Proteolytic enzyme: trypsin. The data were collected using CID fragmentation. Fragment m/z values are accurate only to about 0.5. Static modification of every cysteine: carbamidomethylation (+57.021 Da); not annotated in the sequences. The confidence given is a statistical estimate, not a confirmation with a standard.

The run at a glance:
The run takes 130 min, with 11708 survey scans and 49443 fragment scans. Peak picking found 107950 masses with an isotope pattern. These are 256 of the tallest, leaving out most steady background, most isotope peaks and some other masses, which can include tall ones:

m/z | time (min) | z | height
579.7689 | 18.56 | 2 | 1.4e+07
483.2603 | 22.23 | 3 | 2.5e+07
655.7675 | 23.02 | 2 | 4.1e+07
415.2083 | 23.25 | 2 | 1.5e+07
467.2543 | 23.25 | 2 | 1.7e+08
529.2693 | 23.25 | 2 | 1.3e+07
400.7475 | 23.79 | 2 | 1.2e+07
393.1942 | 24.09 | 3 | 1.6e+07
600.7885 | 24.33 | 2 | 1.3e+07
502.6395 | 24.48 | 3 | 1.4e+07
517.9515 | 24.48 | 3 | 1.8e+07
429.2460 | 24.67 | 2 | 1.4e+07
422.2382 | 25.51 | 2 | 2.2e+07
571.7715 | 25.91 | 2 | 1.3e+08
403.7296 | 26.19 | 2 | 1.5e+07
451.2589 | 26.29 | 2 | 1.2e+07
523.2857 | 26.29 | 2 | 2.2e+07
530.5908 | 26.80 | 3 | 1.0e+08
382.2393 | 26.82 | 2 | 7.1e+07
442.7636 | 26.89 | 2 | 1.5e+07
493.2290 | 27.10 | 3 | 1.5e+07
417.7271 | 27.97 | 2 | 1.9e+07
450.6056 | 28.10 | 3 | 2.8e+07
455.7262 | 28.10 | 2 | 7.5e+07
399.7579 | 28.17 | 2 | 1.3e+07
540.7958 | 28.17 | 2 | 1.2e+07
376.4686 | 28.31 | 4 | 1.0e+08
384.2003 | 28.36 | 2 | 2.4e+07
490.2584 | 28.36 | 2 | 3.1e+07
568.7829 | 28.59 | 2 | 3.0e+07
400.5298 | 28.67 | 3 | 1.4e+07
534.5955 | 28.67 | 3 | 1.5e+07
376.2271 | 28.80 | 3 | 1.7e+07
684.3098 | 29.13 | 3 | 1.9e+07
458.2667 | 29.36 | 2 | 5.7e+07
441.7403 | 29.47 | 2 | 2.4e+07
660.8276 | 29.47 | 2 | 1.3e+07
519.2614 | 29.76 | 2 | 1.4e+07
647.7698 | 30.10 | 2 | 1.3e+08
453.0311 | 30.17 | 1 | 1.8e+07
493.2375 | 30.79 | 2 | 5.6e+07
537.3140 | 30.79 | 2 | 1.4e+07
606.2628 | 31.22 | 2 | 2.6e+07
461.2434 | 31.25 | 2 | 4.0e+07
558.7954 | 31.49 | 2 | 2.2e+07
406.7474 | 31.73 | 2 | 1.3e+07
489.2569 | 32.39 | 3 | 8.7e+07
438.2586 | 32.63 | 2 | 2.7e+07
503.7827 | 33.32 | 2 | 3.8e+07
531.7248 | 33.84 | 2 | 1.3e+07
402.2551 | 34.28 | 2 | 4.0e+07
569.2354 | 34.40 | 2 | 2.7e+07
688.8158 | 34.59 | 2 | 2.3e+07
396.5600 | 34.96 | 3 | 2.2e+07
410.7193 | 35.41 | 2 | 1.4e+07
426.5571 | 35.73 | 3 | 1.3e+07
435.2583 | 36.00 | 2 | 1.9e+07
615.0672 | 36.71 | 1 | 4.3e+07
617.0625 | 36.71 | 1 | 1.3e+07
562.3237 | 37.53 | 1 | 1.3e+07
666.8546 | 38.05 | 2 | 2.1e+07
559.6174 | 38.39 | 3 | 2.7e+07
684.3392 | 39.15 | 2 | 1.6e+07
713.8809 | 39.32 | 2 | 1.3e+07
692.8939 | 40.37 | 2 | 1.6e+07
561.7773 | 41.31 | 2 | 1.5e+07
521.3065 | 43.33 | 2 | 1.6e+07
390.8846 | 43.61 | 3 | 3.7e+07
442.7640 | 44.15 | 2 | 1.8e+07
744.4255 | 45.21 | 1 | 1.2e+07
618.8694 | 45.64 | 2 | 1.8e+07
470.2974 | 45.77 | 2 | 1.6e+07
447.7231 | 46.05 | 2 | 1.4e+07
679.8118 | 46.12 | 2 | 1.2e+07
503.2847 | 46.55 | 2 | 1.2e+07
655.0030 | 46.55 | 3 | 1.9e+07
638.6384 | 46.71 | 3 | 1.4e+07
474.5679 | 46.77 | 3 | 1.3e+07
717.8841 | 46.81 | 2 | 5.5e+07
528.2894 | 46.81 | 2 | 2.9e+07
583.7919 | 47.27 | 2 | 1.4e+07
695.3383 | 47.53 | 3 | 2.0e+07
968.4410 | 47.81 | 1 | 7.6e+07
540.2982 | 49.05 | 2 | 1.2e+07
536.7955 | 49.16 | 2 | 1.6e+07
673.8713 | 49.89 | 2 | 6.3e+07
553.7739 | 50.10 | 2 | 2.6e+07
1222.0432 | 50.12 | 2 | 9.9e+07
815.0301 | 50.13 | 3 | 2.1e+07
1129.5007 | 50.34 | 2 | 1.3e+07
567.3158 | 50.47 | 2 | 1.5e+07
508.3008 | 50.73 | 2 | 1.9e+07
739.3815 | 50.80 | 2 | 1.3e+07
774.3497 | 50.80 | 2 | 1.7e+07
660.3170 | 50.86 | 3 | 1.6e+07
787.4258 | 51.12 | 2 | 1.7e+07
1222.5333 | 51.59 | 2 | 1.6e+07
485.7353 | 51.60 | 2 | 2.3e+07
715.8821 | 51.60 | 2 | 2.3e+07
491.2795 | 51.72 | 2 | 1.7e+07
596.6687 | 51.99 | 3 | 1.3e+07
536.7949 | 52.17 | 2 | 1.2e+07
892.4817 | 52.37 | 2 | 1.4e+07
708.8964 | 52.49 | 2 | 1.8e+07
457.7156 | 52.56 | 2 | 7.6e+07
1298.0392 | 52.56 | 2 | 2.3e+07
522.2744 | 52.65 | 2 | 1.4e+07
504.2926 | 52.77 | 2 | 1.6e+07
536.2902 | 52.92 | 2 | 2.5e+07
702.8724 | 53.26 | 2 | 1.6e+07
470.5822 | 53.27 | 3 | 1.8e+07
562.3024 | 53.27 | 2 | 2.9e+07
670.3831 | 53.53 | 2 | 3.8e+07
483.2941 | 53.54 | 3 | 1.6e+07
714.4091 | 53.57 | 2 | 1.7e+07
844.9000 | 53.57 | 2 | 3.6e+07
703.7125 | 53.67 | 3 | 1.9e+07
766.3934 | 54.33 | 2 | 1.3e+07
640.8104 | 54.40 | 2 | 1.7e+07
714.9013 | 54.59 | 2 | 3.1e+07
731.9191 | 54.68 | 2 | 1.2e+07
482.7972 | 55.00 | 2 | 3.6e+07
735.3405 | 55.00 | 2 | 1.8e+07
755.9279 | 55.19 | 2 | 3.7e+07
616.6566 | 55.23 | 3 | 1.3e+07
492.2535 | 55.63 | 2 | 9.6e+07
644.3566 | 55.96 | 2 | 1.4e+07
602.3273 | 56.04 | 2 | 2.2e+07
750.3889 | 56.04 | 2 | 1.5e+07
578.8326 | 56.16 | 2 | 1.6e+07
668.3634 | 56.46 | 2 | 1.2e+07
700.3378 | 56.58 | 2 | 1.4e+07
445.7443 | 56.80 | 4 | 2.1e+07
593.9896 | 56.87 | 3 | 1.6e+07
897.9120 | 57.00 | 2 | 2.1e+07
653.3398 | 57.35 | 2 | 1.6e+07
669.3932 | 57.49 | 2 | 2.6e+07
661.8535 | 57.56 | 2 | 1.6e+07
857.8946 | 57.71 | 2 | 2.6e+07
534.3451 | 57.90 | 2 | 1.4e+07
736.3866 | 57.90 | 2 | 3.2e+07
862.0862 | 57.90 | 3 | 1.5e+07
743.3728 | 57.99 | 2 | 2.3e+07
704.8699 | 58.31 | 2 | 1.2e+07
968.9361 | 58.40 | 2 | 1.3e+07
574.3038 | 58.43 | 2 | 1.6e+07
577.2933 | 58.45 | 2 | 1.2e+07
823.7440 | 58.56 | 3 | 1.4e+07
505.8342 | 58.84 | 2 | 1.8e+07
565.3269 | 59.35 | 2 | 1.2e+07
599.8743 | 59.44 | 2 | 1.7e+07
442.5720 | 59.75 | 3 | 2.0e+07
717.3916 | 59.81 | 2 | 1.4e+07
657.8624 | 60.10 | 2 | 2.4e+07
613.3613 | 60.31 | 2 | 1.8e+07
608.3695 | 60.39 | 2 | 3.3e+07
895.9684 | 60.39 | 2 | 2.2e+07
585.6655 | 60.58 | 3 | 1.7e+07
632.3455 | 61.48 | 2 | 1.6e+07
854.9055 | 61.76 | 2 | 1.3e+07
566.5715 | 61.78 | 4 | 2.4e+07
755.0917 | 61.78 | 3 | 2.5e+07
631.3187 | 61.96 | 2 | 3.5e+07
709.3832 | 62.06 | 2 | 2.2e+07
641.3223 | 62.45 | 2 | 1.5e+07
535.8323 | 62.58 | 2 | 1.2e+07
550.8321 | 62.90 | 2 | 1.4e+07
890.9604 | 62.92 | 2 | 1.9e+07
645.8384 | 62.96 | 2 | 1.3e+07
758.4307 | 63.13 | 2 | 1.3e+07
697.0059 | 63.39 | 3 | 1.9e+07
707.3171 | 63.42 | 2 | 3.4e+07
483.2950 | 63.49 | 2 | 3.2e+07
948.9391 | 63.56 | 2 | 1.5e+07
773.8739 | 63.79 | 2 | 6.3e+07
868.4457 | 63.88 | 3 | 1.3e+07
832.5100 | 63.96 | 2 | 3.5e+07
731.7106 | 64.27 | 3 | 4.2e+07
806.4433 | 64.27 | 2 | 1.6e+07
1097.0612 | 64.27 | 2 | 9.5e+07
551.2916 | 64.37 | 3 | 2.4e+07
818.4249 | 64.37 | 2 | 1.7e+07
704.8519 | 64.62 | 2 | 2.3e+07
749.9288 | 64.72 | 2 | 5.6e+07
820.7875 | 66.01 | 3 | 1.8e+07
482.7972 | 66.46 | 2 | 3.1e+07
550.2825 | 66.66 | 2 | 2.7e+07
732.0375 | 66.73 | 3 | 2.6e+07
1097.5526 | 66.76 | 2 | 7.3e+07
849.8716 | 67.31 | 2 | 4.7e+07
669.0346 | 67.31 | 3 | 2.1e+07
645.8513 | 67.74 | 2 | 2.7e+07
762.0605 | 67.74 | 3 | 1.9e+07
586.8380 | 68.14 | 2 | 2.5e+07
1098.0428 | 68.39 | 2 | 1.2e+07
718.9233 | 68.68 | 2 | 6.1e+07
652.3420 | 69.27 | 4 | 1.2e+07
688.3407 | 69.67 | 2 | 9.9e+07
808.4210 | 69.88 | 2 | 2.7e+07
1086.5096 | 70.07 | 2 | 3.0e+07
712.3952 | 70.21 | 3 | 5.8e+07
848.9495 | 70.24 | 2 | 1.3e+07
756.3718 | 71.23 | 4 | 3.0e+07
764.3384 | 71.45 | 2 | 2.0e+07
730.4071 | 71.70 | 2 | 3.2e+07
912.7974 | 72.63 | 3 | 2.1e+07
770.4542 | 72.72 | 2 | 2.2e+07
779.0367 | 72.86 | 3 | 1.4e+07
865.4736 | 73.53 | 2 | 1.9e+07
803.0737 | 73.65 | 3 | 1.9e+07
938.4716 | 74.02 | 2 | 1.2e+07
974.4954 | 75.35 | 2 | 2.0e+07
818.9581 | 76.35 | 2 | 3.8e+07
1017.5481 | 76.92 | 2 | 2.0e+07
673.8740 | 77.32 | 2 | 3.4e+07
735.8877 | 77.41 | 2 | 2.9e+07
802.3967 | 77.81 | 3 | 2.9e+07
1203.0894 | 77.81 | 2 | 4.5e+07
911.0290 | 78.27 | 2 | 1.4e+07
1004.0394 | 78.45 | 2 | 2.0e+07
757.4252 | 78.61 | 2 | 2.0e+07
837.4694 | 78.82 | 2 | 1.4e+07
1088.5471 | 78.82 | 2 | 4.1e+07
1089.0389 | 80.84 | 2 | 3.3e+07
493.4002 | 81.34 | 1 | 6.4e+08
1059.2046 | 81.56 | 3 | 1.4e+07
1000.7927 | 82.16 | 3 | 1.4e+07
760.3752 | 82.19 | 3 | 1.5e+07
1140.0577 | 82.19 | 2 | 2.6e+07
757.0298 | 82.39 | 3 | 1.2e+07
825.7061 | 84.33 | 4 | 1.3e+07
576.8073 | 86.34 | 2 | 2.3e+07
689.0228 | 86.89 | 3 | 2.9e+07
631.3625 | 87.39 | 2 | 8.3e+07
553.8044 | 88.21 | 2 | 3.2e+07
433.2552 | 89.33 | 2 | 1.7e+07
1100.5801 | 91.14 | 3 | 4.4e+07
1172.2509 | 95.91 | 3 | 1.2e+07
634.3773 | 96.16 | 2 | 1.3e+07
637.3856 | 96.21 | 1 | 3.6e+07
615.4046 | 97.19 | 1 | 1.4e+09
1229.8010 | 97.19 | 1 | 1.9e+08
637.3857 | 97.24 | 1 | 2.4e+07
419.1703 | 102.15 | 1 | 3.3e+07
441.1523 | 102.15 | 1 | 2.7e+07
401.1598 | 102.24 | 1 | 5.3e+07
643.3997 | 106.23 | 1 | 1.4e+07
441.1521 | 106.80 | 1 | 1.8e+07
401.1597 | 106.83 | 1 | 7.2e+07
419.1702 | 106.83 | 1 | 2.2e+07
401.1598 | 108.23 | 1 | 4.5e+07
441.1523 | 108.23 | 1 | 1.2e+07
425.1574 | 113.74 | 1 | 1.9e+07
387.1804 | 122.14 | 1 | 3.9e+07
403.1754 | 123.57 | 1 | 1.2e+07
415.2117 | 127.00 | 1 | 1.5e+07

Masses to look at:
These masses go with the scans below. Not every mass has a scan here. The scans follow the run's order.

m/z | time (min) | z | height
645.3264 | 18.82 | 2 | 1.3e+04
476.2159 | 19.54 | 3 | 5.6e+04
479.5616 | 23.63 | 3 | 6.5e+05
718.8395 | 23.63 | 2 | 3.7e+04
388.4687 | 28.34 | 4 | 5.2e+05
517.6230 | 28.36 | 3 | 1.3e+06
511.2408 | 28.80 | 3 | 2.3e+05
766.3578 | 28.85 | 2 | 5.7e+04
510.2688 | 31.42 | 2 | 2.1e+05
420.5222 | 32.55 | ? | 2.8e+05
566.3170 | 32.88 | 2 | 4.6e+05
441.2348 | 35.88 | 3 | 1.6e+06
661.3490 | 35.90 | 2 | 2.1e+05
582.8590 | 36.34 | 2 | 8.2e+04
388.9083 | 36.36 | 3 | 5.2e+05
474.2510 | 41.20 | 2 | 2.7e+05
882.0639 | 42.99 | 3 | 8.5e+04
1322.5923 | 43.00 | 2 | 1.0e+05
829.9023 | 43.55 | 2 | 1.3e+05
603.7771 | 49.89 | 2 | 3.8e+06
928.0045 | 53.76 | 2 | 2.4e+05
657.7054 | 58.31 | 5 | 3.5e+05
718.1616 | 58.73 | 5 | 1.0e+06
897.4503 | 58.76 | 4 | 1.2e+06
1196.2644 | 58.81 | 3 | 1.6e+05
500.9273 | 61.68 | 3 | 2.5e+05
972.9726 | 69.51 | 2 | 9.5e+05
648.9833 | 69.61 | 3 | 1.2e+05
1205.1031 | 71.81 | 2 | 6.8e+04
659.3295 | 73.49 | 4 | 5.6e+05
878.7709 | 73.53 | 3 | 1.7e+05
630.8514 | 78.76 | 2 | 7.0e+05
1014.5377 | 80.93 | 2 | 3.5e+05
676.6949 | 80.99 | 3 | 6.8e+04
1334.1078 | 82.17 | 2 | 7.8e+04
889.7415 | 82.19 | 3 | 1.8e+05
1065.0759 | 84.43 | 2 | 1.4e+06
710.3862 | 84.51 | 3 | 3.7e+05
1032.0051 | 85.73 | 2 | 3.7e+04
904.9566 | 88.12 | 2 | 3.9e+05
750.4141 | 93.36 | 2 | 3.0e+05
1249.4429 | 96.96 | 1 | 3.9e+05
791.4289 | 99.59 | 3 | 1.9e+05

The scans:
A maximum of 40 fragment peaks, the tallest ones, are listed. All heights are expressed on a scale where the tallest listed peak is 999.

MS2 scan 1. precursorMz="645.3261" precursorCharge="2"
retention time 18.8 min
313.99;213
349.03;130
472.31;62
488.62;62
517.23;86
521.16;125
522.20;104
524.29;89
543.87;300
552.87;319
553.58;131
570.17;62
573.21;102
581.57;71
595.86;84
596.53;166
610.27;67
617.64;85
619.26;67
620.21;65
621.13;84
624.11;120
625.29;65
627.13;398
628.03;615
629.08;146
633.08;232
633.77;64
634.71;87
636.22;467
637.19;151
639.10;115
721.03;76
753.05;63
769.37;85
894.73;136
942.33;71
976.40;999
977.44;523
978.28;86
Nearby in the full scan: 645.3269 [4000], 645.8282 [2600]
Proposed peptides:
* ANQPASTVTASSR (very strong)
Peak annotations:
  976.40 y10
  977.44 y10 isotope
  636.22 precursor-H2O 2+
  552.87 y11 2+
  543.87 y11-H2O 2+
  313.99 b3
  349.03 y3
  521.16 y5
  769.37 b8
  488.62 y10 2+

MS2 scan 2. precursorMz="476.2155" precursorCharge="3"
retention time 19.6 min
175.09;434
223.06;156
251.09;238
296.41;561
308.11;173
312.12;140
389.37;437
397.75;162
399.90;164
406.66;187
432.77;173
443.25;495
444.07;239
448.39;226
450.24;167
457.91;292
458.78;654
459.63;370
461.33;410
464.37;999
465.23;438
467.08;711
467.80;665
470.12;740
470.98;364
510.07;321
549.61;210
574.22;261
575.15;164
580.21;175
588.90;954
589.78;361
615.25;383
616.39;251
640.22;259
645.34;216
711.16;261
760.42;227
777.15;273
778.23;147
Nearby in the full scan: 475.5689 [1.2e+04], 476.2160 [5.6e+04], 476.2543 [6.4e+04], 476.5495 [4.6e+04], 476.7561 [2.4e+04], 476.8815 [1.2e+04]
Proposed peptides:
* HIGGCDATTAMHR (very strong)
Peak annotations:
  588.90 y11 2+
  470.12 precursor-H2O 3+
  443.25 y3
  175.09 y1
  615.25 y5
  711.16 b7
  640.22 b6
  251.09 b2
  448.39 b9-H2O 2+
  645.34 y12 2+
  406.66 b8 2+
  308.11 b3
  397.75 b8-H2O 2+
  223.06 a2
  312.12 y2

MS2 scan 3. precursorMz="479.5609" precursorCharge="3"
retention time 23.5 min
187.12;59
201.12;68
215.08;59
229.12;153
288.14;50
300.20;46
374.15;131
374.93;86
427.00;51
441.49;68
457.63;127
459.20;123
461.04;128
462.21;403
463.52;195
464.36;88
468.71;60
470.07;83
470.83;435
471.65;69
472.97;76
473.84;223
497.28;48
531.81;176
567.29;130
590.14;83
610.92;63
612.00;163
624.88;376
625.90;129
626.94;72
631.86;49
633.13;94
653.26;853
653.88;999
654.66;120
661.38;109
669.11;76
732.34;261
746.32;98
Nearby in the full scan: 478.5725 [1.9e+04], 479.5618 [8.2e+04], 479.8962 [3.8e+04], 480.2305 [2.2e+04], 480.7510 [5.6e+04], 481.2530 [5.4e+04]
Proposed peptides:
* MGDASVEVTDEKR (very strong)
Peak annotations:
  653.26 y12 2+
  462.21 b5
  624.88 y11 2+
  473.84 precursor-H2O 3+
  531.81 y9 2+
  374.15 y6 2+
  567.29 y10 2+
  631.86 b12 2+

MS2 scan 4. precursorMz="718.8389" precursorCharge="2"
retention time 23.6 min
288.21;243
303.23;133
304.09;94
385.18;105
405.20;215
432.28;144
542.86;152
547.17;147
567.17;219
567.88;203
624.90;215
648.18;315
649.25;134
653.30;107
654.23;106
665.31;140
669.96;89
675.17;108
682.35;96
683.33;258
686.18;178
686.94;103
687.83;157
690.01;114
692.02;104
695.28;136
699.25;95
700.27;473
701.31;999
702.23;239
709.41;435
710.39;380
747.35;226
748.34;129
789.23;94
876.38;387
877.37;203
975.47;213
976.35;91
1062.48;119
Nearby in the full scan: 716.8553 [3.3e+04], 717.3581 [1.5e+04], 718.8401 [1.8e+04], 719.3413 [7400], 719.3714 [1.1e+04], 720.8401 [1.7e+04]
Same neutral mass as scan 3, at another charge and at about the same time. Recurring here: that scan's y10 2+, y11 2+ and y12 2+.
Proposed peptides:
* MGDASVEVTDEKR (very strong)
Peak annotations:
  709.41 precursor-H2O 2+
  876.38 y7
  648.18 y5
  747.35 y6
  567.17 y10 2+
  624.90 y11 2+
  975.47 y8
  877.37 y7 isotope
  547.17 y4
  432.28 y3
  649.25 y5 isotope
  303.23 y2
  748.34 y6 isotope
  1062.48 y9
  653.30 y12 2+
  789.23 b8
  976.35 y8 isotope

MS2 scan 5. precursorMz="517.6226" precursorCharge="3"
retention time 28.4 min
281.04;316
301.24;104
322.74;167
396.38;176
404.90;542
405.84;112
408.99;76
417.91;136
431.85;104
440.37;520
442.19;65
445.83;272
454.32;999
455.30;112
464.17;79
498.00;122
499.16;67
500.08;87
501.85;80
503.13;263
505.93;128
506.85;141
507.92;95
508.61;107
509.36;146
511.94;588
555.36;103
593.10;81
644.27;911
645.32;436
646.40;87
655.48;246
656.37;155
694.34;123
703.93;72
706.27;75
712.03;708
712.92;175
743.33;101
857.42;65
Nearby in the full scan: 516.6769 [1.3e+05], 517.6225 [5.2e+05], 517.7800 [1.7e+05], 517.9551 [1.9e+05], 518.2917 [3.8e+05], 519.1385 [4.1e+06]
Proposed peptides:
* KLAEDHNVPLSSIK (very strong)
Peak annotations:
  454.32 b8 2+
  644.27 y6
  712.03 y13 2+
  511.94 precursor-H2O 3+
  404.90 b7 2+
  645.32 y6 isotope
  503.13 b9 2+
  655.48 y12 2+
  322.74 y6 2+
  694.34 b6
  498.00 y9 2+
  555.36 y10 2+
  743.33 y7
  857.42 y8
  442.19 b4

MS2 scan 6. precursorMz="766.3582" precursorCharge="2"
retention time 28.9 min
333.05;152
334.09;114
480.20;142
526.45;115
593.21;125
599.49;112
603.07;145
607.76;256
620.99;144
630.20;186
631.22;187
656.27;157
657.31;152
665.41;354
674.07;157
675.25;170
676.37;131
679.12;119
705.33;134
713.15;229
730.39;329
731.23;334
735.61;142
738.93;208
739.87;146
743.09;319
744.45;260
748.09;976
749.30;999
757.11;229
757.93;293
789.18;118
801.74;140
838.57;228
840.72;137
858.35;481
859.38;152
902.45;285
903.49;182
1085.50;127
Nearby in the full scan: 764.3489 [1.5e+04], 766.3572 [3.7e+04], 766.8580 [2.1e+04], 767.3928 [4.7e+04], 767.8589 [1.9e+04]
Proposed peptides:
* TTDENIDICHSVK (strong)
Peak annotations:
  858.35 y7
  665.41 y11 2+
  743.09 y6
  902.45 b8
  607.76 y10 2+
  757.11 precursor-H2O 2+
  630.20 y5
  903.49 b8 isotope
  656.27 b6-H2O or y11-H2O 2+
  674.07 b6
  333.05 y3
  859.38 y7 isotope
  1085.50 y9
  789.18 b7

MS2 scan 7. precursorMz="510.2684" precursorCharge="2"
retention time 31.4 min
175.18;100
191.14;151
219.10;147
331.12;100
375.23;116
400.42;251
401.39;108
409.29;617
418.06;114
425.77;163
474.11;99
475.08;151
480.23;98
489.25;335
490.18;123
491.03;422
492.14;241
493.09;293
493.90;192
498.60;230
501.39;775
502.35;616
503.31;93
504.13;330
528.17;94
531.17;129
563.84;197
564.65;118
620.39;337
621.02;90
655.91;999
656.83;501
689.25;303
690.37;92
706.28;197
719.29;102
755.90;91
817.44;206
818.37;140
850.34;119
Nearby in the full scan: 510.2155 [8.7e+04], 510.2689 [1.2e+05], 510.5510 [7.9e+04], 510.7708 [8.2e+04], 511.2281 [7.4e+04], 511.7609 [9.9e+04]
Proposed peptides:
* AMQSLNSLR (very strong)
Peak annotations:
  501.39 precursor-H2O 2+
  409.29 y7 2+
  489.25 y4
  689.25 y6
  817.44 y7
  818.37 y7 isotope
  531.17 b5
  490.18 y4 isotope
  375.23 y3
  418.06 b4
  175.18 y1 or a2
  331.12 b3
  690.37 y6 isotope

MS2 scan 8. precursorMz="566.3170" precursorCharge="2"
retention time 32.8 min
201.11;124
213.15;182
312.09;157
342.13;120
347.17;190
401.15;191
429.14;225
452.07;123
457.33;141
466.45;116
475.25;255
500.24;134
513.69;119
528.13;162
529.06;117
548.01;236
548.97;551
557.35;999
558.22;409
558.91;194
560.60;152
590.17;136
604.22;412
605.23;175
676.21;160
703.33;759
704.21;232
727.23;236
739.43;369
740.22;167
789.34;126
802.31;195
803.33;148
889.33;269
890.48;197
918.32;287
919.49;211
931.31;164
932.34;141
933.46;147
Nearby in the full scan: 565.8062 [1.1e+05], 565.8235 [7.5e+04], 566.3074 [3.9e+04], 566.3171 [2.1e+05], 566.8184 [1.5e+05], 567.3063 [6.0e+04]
Proposed peptides:
* LSEVVEQSIK (very strong)
Peak annotations:
  557.35 precursor-H2O 2+
  703.33 y6
  604.22 y5
  475.25 y4
  704.21 y6 isotope
  429.14 b4
  802.31 y7
  401.15 a4
  347.17 y3
  605.23 y5 isotope
  931.31 y8
  528.13 b5
  312.09 b3-H2O
  500.24 a5
  201.11 b2
  466.45 y8 2+

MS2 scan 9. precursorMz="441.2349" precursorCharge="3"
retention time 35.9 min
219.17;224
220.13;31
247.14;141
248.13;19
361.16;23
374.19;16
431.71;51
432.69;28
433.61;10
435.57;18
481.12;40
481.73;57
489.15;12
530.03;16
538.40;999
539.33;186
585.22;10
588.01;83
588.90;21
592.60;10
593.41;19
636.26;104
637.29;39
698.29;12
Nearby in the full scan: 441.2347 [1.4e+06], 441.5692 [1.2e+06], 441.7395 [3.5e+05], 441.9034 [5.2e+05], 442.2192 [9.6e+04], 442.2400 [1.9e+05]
Proposed peptides:
* FVNVDRPFAEK (very strong)
Peak annotations:
  538.40 y9 2+
  219.17 a2
  247.14 b2
  588.01 y10 2+
  481.73 y8 2+
  431.71 y7 2+
  361.16 b3

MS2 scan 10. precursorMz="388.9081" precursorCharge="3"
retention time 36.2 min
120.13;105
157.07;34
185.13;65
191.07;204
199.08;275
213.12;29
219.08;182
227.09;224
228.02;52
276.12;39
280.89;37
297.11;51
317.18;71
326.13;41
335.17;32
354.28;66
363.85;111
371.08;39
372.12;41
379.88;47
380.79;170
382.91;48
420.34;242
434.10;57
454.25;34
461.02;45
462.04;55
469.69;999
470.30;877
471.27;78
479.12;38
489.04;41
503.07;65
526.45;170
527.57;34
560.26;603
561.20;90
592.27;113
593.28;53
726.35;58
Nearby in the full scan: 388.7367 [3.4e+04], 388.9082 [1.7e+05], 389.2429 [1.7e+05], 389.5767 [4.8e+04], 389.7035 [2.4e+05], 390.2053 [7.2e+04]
Proposed peptides:
* ILVIGGTGHLGK (strong)
Peak annotations:
  469.69 y10 2+
  199.08 a2 or y6-H2O 3+
  420.34 y9 2+
  227.09 b2
  526.45 y11 2+
  363.85 y8 2+
  317.18 y3
  726.35 y8
  454.25 y4
  335.17 y7 2+

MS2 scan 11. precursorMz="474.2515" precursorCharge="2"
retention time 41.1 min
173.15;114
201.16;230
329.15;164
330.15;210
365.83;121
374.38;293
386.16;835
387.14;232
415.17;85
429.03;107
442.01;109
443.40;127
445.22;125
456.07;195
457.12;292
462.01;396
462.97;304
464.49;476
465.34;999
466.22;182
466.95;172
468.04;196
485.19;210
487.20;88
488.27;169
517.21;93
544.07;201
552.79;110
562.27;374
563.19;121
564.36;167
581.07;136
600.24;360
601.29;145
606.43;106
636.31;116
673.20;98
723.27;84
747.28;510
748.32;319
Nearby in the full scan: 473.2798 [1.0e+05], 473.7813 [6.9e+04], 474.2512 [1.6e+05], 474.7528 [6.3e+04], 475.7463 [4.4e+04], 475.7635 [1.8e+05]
Proposed peptides:
* LSFDVPNR (strong)
Peak annotations:
  465.34 precursor-H2O 2+
  386.16 y3
  747.28 y6
  562.27 b5
  600.24 y5
  748.32 y6 isotope
  374.38 y6 2+
  387.14 y3 isotope
  201.16 b2
  485.19 y4
  330.15 b3-H2O
  601.29 y5 isotope
  445.22 b4-H2O
  563.19 b5 isotope
  173.15 a2

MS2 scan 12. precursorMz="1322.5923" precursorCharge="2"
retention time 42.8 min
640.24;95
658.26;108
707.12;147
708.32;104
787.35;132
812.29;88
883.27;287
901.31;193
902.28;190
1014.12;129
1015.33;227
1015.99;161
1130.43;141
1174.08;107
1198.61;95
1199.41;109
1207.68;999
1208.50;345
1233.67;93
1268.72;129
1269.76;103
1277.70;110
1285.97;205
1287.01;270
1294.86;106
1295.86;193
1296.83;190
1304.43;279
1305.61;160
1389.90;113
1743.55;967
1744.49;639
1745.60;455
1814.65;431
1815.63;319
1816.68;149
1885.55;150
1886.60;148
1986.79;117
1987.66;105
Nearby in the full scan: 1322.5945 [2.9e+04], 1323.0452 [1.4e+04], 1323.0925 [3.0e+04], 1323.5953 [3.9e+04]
Proposed peptides:
* TEPSAATTAAPEEEEEVDETGVEPR (strong)
Peak annotations:
  1207.68 y23 2+
  1743.55 y15
  1744.49 y15 isotope
  1814.65 y16
  1815.63 y16 isotope
  883.27 b10-H2O
  901.31 b10
  902.28 y8
  1130.43 y10
  787.35 y7
  1986.79 y18
  658.26 y6 or b7
  1987.66 y18 isotope
  640.24 y6-H2O or b7-H2O
  1198.61 y23-H2O 2+
  812.29 b9-H2O

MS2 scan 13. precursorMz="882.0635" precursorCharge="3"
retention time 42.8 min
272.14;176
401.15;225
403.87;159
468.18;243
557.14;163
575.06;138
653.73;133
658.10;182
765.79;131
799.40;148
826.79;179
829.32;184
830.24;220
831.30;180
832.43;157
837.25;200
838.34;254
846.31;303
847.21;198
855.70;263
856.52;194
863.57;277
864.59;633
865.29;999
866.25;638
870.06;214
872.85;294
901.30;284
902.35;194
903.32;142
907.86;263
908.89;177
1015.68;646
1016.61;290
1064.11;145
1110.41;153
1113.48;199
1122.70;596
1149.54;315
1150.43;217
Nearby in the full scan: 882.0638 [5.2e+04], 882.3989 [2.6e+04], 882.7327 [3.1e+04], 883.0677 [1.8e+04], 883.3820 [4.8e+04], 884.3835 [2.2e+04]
Proposed peptides:
* TEPSAATTAAPEEEEEVDETGVEPR (strong)
Peak annotations:
  1122.70 b22 2+
  872.85 y15 2+
  901.30 b10
  907.86 y16 2+
  468.18 b5-H2O
  401.15 y3
  830.24 b9
  1113.48 y10-NH3 or b22-H2O 2+
  658.10 b7 or y6
  272.14 y2
  557.14 y5 or b6
  1064.11 b21-H2O 2+

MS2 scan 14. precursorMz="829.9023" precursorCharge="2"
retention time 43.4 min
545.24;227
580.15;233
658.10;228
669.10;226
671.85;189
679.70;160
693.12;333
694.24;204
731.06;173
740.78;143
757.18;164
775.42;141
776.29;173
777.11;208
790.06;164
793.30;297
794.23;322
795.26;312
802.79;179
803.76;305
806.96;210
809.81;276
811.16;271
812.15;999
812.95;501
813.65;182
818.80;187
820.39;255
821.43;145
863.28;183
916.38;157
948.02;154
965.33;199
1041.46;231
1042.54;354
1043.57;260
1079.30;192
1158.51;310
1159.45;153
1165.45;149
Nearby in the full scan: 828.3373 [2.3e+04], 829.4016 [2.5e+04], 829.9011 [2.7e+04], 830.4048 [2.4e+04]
Proposed peptides: unknown

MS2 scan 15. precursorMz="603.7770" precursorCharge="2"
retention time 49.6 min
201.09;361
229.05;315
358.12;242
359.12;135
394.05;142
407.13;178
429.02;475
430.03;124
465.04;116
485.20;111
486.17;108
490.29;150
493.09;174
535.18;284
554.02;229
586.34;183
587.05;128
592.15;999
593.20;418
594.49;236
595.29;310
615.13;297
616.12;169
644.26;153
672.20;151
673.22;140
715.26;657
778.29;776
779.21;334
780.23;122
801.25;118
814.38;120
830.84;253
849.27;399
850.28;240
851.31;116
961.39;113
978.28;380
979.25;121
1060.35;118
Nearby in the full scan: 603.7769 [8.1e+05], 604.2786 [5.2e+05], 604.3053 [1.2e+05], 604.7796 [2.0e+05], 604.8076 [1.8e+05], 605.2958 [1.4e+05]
Proposed peptides:
* DLEAWGGAMEK (very strong)
Peak annotations:
  592.15 y6
  778.29 y7
  429.02 b4
  593.20 y6 isotope
  849.27 y8
  978.28 y9
  201.09 a2
  779.21 y7 isotope
  229.05 b2
  615.13 b5
  535.18 y5
  358.12 b3
  850.28 y8 isotope
  594.49 precursor-H2O 2+
  407.13 y3
  672.20 b6
  430.03 b4 isotope
  979.25 y9 isotope
  1060.35 b10
  961.39 y9-NH3

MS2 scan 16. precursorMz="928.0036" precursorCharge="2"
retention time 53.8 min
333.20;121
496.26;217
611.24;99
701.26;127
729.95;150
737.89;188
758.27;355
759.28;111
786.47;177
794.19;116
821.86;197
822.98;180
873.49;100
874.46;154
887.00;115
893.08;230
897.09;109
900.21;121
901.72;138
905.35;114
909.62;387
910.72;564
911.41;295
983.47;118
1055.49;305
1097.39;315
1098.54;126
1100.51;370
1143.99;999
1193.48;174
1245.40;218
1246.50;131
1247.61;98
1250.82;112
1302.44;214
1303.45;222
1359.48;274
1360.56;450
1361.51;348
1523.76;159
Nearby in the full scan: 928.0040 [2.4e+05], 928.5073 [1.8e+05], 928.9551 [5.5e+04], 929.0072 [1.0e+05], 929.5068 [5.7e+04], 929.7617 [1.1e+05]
Proposed peptides:
* IVALVGGPCTEGPGTIVSK (very strong)
Peak annotations:
  758.27 y8
  1097.39 b11
  1359.48 y14
  1245.40 y12
  496.26 b5
  1302.44 y13
  821.86 y17 2+
  786.47 y16 2+
  729.95 y15 2+
  1246.50 y12 isotope
  701.26 y7
  1098.54 b11 isotope
  333.20 y3
  759.28 y8 isotope

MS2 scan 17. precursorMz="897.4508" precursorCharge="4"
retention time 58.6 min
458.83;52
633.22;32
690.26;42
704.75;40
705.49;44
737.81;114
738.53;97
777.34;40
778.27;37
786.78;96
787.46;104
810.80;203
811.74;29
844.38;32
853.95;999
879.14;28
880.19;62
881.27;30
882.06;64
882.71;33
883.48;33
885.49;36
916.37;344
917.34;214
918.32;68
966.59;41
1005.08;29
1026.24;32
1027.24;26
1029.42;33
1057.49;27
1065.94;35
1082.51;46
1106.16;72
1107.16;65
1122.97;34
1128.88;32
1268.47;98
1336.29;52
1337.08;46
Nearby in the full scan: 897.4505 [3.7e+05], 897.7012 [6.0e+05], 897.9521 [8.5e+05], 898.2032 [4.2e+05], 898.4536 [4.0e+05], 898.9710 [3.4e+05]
Proposed peptides:
* HEGSVATIGVTDHAQSHLGDVVFAELPEGGTVTAGK (strong)
Peak annotations:
  916.37 y10
  917.34 y10 isotope
  810.80 b24 3+
  737.81 b22 3+
  1268.47 y25 2+
  738.53 y15 2+ or y22 3+
  786.78 b23 3+ or b16-H2O 2+
  1106.16 b22 2+
  458.83 y10 2+
  1336.29 b26 2+
  690.26 y8
  777.34 b8-H2O
  1029.42 y11
  633.22 y7

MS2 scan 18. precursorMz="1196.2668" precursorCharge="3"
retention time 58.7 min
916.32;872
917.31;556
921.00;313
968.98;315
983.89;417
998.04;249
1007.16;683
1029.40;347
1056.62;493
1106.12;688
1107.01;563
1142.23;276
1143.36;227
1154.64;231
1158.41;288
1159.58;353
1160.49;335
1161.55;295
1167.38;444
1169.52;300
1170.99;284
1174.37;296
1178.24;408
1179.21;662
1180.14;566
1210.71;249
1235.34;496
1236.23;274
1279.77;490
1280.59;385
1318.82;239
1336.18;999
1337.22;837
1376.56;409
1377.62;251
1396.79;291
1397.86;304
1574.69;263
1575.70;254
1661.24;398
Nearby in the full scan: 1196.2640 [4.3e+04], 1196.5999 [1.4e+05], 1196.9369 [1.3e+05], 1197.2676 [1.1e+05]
Same neutral mass as scan 17, in a different charge state and at about the same time. The peaks in common include scan 17's b22 2+, b26 2+, y10 and y11.
Proposed peptides:
* HEGSVATIGVTDHAQSHLGDVVFAELPEGGTVTAGK (strong)
Peak annotations:
  1336.18 b26 2+
  916.32 y10
  1106.12 b22 2+
  1007.16 b20 2+
  917.31 y10 isotope
  1056.62 b21 2+
  1279.77 b25 2+
  1167.38 b12
  1376.56 y14
  1661.24 y34 2+
  1029.40 y11
  921.00 b18 2+
  1396.79 y28 2+
  1158.41 y12
  1170.99 b23-NH3 2+ or b23-H2O 2+
  1142.23 y23 2+
  1574.69 y16
  1575.70 y16 isotope
  1377.62 y14 isotope
  998.04 b20-H2O 2+
  1210.71 y24 2+
  1318.82 y26 2+

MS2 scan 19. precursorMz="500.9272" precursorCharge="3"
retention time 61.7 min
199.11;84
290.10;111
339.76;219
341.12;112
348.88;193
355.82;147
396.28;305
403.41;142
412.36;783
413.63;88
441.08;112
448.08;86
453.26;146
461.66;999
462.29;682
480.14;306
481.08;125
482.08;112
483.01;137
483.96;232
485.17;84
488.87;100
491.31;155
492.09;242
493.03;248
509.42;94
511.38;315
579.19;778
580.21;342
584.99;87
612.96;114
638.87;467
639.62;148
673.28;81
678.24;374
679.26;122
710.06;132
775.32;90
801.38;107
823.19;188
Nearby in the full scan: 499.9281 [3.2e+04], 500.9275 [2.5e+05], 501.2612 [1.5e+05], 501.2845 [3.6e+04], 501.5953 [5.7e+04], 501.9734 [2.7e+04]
Proposed peptides:
* SHQMPELVVFWK (very strong)
Peak annotations:
  461.66 b8 2+
  412.36 b7 2+
  579.19 y4
  638.87 y10 2+
  678.24 y5
  580.21 y4 isotope
  511.38 b9 2+
  480.14 y3
  396.28 y6 2+
  483.96 b4
  339.76 y5 2+
  823.19 b7
  355.82 b6 2+
  710.06 b6
  481.08 y3 isotope
  679.26 y5 isotope
  290.10 y4 2+
  509.42 y8 2+
  584.99 b10 2+

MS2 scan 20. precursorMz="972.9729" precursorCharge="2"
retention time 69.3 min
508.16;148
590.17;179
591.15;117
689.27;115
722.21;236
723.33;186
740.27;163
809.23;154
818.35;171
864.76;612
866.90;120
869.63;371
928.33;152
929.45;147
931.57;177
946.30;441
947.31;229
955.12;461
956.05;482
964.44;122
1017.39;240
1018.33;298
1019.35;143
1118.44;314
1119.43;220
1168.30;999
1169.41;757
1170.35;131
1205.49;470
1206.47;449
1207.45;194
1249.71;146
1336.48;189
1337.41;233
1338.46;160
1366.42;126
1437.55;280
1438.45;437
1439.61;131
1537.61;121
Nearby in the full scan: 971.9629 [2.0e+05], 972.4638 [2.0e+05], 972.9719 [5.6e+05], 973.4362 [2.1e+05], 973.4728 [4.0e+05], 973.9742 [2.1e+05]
Proposed peptides:
* GFGFVTMSTAQEVEAAATK (very strong)
Peak annotations:
  1205.49 y12
  1206.47 y12 isotope
  946.30 y9
  1118.44 y11
  1437.55 y14
  1017.39 y10
  722.21 b7-H2O
  1337.41 b13-H2O
  947.31 y9 isotope
  1119.43 y11 isotope
  1336.48 y13
  590.17 y6
  818.35 y8
  740.27 b7
  809.23 b8-H2O
  928.33 b9
  508.16 b5
  1537.61 b15-H2O
  689.27 y7

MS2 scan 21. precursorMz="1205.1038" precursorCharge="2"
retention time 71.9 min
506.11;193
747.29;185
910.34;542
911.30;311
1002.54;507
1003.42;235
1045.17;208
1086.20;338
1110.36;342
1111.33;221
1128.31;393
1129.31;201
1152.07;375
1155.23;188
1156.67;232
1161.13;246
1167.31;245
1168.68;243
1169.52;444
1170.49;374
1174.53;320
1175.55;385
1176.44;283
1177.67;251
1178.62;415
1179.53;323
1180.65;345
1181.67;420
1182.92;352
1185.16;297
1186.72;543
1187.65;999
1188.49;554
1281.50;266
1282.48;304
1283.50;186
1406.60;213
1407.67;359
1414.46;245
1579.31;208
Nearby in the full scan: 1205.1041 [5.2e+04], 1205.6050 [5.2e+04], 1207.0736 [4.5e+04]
Proposed peptides:
* GGVDAVVLDSSQGNSIYQLDMIK (strong)
Peak annotations:
  910.34 y7
  1128.31 b12
  1110.36 y9
  911.30 y7 isotope
  1185.16 b13
  1281.50 y11
  1167.31 b13-H2O
  1129.31 b12 isotope
  506.11 y4
  747.29 y6

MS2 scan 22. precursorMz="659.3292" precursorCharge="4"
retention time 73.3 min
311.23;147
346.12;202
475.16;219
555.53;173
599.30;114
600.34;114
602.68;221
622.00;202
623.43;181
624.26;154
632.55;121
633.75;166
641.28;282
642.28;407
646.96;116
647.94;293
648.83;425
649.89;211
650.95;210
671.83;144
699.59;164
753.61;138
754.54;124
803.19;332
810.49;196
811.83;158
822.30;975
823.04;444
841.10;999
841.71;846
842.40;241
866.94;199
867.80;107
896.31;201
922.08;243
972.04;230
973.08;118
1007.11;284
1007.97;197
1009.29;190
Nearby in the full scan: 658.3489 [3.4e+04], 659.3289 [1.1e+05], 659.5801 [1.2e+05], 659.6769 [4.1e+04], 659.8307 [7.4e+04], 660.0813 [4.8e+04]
Proposed peptides:
* LGGPVDILHLDAHPDIYDAFEGNR (very strong)
Peak annotations:
  841.10 y23 3+
  822.30 y22 3+
  648.83 y11 2+
  803.19 y21 3+
  1007.11 b19 2+
  475.16 y4
  346.12 y3
  866.94 y15 2+
  810.49 y14 2+
  555.53 b16 3+
  699.59 y18 3+
  671.83 b19 3+

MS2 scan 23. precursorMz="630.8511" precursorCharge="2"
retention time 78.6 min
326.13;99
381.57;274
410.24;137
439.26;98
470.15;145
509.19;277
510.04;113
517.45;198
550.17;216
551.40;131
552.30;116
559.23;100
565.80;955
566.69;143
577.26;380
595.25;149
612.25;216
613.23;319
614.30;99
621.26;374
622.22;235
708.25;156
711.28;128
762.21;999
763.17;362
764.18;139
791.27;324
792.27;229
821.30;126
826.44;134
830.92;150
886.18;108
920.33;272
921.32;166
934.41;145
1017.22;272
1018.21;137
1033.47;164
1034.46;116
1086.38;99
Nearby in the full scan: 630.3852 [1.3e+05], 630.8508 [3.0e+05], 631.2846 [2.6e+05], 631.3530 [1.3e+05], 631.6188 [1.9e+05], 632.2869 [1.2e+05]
Proposed peptides:
* GGLIEGIADFIR (very strong)
Peak annotations:
  621.26 y5
  791.27 y7
  509.19 b6-H2O
  920.33 y8
  612.25 a7
  550.17 y4
  517.45 y9 2+
  921.32 y8 isotope
  1033.47 y9
  470.15 b5
  826.44 b9
  711.28 b8
  1034.46 y9 isotope
  510.04 b6-H2O isotope
  1086.38 b11

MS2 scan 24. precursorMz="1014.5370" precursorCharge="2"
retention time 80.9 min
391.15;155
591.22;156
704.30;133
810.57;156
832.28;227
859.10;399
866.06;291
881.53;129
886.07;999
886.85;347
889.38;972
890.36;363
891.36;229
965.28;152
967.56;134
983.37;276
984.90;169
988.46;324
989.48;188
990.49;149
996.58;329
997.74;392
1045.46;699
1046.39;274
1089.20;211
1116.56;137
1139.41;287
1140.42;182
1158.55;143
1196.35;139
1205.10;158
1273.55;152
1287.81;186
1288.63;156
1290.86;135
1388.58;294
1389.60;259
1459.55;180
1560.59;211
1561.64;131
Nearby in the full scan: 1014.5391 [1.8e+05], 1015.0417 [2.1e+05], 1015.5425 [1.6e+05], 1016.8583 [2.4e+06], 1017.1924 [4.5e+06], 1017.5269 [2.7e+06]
Proposed peptides:
* AGEPITADDLGVGGALTVLMK (very strong)
Peak annotations:
  886.07 y18 2+
  889.38 y9
  1045.46 y11
  890.36 y9 isotope
  988.46 y10
  1388.58 y14
  1139.41 b12
  983.37 b10
  1046.39 y11 isotope
  1389.60 y14 isotope
  832.28 y8
  1560.59 y16
  989.48 y10 isotope
  1140.42 b12 isotope
  1459.55 y15
  591.22 y5
  391.15 y3
  965.28 b10-H2O
  1273.55 y13
  1158.55 y12
  1196.35 b13
  704.30 y6
  1561.64 y16 isotope

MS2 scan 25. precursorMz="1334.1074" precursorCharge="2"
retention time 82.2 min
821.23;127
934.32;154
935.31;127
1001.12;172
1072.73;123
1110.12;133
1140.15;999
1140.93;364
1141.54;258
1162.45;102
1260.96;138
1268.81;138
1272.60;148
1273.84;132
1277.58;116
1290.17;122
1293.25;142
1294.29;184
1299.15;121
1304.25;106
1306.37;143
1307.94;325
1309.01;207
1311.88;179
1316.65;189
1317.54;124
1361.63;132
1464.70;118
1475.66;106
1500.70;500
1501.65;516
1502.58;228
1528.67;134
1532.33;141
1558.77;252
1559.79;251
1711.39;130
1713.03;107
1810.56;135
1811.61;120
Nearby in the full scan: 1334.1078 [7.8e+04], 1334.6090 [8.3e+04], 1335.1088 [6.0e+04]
Proposed peptides:
* YQQAFGYSSEDVQMVIESMAAQGK (weak)
Peak annotations:
  934.32 y9
  821.23 y8
  1475.66 a13

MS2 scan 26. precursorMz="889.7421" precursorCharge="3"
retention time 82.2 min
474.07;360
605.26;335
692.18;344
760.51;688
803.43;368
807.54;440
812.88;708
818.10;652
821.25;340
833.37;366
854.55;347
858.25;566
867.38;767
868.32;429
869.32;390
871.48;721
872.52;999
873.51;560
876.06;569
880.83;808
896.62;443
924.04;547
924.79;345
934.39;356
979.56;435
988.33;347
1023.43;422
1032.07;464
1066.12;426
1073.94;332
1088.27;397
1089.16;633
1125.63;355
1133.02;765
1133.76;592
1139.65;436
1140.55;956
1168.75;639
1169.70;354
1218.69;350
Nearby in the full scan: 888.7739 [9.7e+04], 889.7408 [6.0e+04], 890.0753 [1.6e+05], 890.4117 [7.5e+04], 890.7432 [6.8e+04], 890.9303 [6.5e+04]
Proposed peptides:
* YQQAFGYSSEDVQMVIESMAAQGK (strong)
Peak annotations:
  867.38 b15 2+
  1133.02 b20 2+
  818.10 b14 2+
  1168.75 b21 2+
  1089.16 y20 2+
  924.04 b16 2+
  1032.07 b18 2+
  934.39 y9
  988.33 b17 2+
  692.18 y7
  821.25 y8
  605.26 y6

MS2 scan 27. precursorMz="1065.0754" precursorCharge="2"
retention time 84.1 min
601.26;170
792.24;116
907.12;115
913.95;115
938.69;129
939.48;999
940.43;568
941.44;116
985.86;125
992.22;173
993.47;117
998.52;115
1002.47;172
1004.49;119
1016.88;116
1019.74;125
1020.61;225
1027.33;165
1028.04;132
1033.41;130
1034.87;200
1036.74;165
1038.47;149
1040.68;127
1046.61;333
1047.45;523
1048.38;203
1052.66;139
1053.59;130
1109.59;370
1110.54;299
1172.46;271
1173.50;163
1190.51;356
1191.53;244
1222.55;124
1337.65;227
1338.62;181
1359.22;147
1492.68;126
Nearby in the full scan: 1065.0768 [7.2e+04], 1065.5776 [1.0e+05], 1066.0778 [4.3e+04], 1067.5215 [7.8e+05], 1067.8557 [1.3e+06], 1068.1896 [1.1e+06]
Proposed peptides:
* GTFGAQMVDLGLPQIVQNLK (strong)
Peak annotations:
  939.48 y8
  940.43 y8 isotope
  1109.59 y10
  1190.51 b12
  1110.54 y10 isotope
  1172.46 b12-H2O
  1191.53 b12 isotope
  1337.65 y12
  1338.62 y12 isotope
  1002.47 b10-H2O
  601.26 y5
  1036.74 y19 2+
  1052.66 y9
  1222.55 y11
  792.24 b8

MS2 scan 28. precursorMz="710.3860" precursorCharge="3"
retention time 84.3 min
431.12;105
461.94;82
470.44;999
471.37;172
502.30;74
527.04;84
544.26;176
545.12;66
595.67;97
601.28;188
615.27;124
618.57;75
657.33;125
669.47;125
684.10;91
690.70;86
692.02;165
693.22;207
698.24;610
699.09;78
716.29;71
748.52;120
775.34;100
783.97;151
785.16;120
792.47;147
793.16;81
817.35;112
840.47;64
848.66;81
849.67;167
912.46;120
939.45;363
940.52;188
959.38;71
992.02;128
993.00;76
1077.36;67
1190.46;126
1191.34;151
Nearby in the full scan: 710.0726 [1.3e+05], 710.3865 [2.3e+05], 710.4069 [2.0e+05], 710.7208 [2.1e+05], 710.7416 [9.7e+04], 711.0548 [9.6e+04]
Same neutral mass as scan 27, in a different charge state and at about the same time. Recurring here: scan 27's b12, y5 and y8.
Proposed peptides:
* GTFGAQMVDLGLPQIVQNLK (strong)
Peak annotations:
  470.44 y8 2+
  939.45 y8
  693.22 b7
  940.52 y8 isotope
  601.28 y5
  544.26 b6-H2O
  992.02 b19 2+
  1190.46 b12
  669.47 y12 2+
  912.46 y17 2+
  775.34 y14-H2O 2+ or b8-NH3
  595.67 b12 2+
  527.04 y9 2+
  848.66 y15 2+
  502.30 y4
  1077.36 b11

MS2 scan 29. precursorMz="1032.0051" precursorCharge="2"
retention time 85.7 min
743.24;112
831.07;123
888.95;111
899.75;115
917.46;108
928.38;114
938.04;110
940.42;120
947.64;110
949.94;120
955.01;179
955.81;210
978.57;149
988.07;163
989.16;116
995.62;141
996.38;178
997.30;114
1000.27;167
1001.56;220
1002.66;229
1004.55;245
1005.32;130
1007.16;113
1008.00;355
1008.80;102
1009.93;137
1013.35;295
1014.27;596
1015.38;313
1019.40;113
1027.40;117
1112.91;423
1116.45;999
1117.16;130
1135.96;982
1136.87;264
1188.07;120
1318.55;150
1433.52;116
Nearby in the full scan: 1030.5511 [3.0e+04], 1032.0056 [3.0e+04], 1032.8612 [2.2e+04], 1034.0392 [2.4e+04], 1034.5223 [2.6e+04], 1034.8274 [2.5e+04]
Proposed peptides:
* AGGFLALDWCDGGPLSSLAR (weak)
Peak annotations:
  1318.55 y12
  1433.52 y13
  743.24 y7

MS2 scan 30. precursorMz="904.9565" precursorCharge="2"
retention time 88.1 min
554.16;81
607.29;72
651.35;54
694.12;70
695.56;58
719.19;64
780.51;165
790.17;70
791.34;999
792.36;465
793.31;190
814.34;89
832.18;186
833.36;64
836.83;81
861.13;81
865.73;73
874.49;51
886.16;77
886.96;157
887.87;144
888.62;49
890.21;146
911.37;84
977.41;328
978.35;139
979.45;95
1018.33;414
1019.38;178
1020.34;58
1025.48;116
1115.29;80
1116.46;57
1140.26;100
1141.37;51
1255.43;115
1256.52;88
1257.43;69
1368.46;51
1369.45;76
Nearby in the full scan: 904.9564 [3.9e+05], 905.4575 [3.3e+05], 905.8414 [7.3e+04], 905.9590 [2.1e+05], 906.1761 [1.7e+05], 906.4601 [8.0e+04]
Proposed peptides:
* EVVLLDYWPSPFGMR (very strong)
Peak annotations:
  791.34 y7
  792.36 y7 isotope
  1018.33 b8
  977.41 y8
  832.18 b7
  1019.38 b8 isotope
  978.35 y8 isotope
  1255.43 y10
  1140.26 y9
  814.34 b7-H2O
  1256.52 y10 isotope
  554.16 b5
  1115.29 b9
  607.29 y5
  694.12 y6
  833.36 b7 isotope
  1116.46 b9 isotope
  651.35 b6-H2O
  1368.46 y11
  1141.37 y9 isotope

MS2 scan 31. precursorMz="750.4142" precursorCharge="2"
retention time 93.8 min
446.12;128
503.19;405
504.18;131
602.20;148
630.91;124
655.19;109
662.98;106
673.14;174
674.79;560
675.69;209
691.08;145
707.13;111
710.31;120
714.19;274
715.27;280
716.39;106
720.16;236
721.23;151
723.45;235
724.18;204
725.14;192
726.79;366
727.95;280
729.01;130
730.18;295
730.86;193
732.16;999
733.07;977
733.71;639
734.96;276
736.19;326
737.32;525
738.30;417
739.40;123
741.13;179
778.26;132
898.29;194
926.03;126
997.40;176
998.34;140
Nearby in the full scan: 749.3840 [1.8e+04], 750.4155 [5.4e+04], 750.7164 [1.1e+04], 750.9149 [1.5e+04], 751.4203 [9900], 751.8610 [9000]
Proposed peptides:
* [-17.0265]-QVFQEVLAVGSALR (weak)
Peak annotations:
  503.19 y5
  714.19 b6
  898.29 b8
  997.40 b9
  673.14 y7
  602.20 y6
  998.34 b9 isotope
  504.18 y5 isotope
  446.12 y4

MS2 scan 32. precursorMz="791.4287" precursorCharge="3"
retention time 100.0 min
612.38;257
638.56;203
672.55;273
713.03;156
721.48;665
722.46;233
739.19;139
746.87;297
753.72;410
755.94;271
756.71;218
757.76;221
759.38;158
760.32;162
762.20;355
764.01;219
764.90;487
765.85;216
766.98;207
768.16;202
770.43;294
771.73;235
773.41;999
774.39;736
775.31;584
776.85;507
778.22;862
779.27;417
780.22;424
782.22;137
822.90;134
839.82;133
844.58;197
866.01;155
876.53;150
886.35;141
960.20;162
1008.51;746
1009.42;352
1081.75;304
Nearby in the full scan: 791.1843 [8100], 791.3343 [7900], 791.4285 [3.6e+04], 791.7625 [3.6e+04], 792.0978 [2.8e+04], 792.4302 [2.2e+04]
Proposed peptides:
* IPFPFFTAIDSLFHEGVPLPK (strong)
Peak annotations:
  1008.51 b18 2+ or y18 2+
  762.20 y14 2+
  1081.75 y19 2+
  672.55 y18 3+
  612.38 y11 2+
  876.53 y8
  886.35 y16 2+

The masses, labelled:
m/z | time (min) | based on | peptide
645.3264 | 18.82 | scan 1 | ANQPASTVTASSR
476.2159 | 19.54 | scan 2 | HIGGCDATTAMHR
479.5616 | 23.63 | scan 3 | MGDASVEVTDEKR
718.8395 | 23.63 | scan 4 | MGDASVEVTDEKR
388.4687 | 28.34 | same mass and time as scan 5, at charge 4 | KLAEDHNVPLSSIK
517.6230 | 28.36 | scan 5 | KLAEDHNVPLSSIK
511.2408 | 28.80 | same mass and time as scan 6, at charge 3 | TTDENIDICHSVK
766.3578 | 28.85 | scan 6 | TTDENIDICHSVK
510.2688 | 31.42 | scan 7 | AMQSLNSLR
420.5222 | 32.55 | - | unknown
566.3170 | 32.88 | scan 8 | LSEVVEQSIK
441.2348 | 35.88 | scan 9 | FVNVDRPFAEK
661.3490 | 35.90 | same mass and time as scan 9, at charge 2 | FVNVDRPFAEK
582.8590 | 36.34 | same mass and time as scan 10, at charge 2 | ILVIGGTGHLGK
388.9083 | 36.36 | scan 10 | ILVIGGTGHLGK
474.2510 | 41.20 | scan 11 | LSFDVPNR
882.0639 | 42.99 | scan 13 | TEPSAATTAAPEEEEEVDETGVEPR
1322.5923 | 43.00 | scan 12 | TEPSAATTAAPEEEEEVDETGVEPR
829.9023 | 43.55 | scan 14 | unknown
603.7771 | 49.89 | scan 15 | DLEAWGGAMEK
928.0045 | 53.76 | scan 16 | IVALVGGPCTEGPGTIVSK
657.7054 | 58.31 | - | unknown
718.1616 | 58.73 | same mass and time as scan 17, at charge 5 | HEGSVATIGVTDHAQSHLGDVVFAELPEGGTVTAGK
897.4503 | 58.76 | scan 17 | HEGSVATIGVTDHAQSHLGDVVFAELPEGGTVTAGK
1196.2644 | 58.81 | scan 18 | HEGSVATIGVTDHAQSHLGDVVFAELPEGGTVTAGK
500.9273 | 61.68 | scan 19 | SHQMPELVVFWK
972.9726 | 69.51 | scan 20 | GFGFVTMSTAQEVEAAATK
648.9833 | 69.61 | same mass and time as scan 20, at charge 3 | GFGFVTMSTAQEVEAAATK
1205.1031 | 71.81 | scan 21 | GGVDAVVLDSSQGNSIYQLDMIK
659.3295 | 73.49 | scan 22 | LGGPVDILHLDAHPDIYDAFEGNR
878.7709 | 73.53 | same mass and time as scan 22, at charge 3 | LGGPVDILHLDAHPDIYDAFEGNR
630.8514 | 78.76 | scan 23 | GGLIEGIADFIR
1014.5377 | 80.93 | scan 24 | AGEPITADDLGVGGALTVLMK
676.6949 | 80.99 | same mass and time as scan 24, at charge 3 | AGEPITADDLGVGGALTVLMK
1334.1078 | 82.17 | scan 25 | YQQAFGYSSEDVQMVIESMAAQGK (uncertain)
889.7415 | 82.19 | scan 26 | YQQAFGYSSEDVQMVIESMAAQGK
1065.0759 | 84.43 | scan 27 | GTFGAQMVDLGLPQIVQNLK
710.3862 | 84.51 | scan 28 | GTFGAQMVDLGLPQIVQNLK
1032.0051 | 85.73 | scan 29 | AGGFLALDWCDGGPLSSLAR (uncertain)
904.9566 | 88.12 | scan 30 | EVVLLDYWPSPFGMR
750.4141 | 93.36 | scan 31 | [-17.0265]-QVFQEVLAVGSALR (uncertain)
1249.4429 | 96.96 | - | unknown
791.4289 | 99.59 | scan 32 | IPFPFFTAIDSLFHEGVPLPK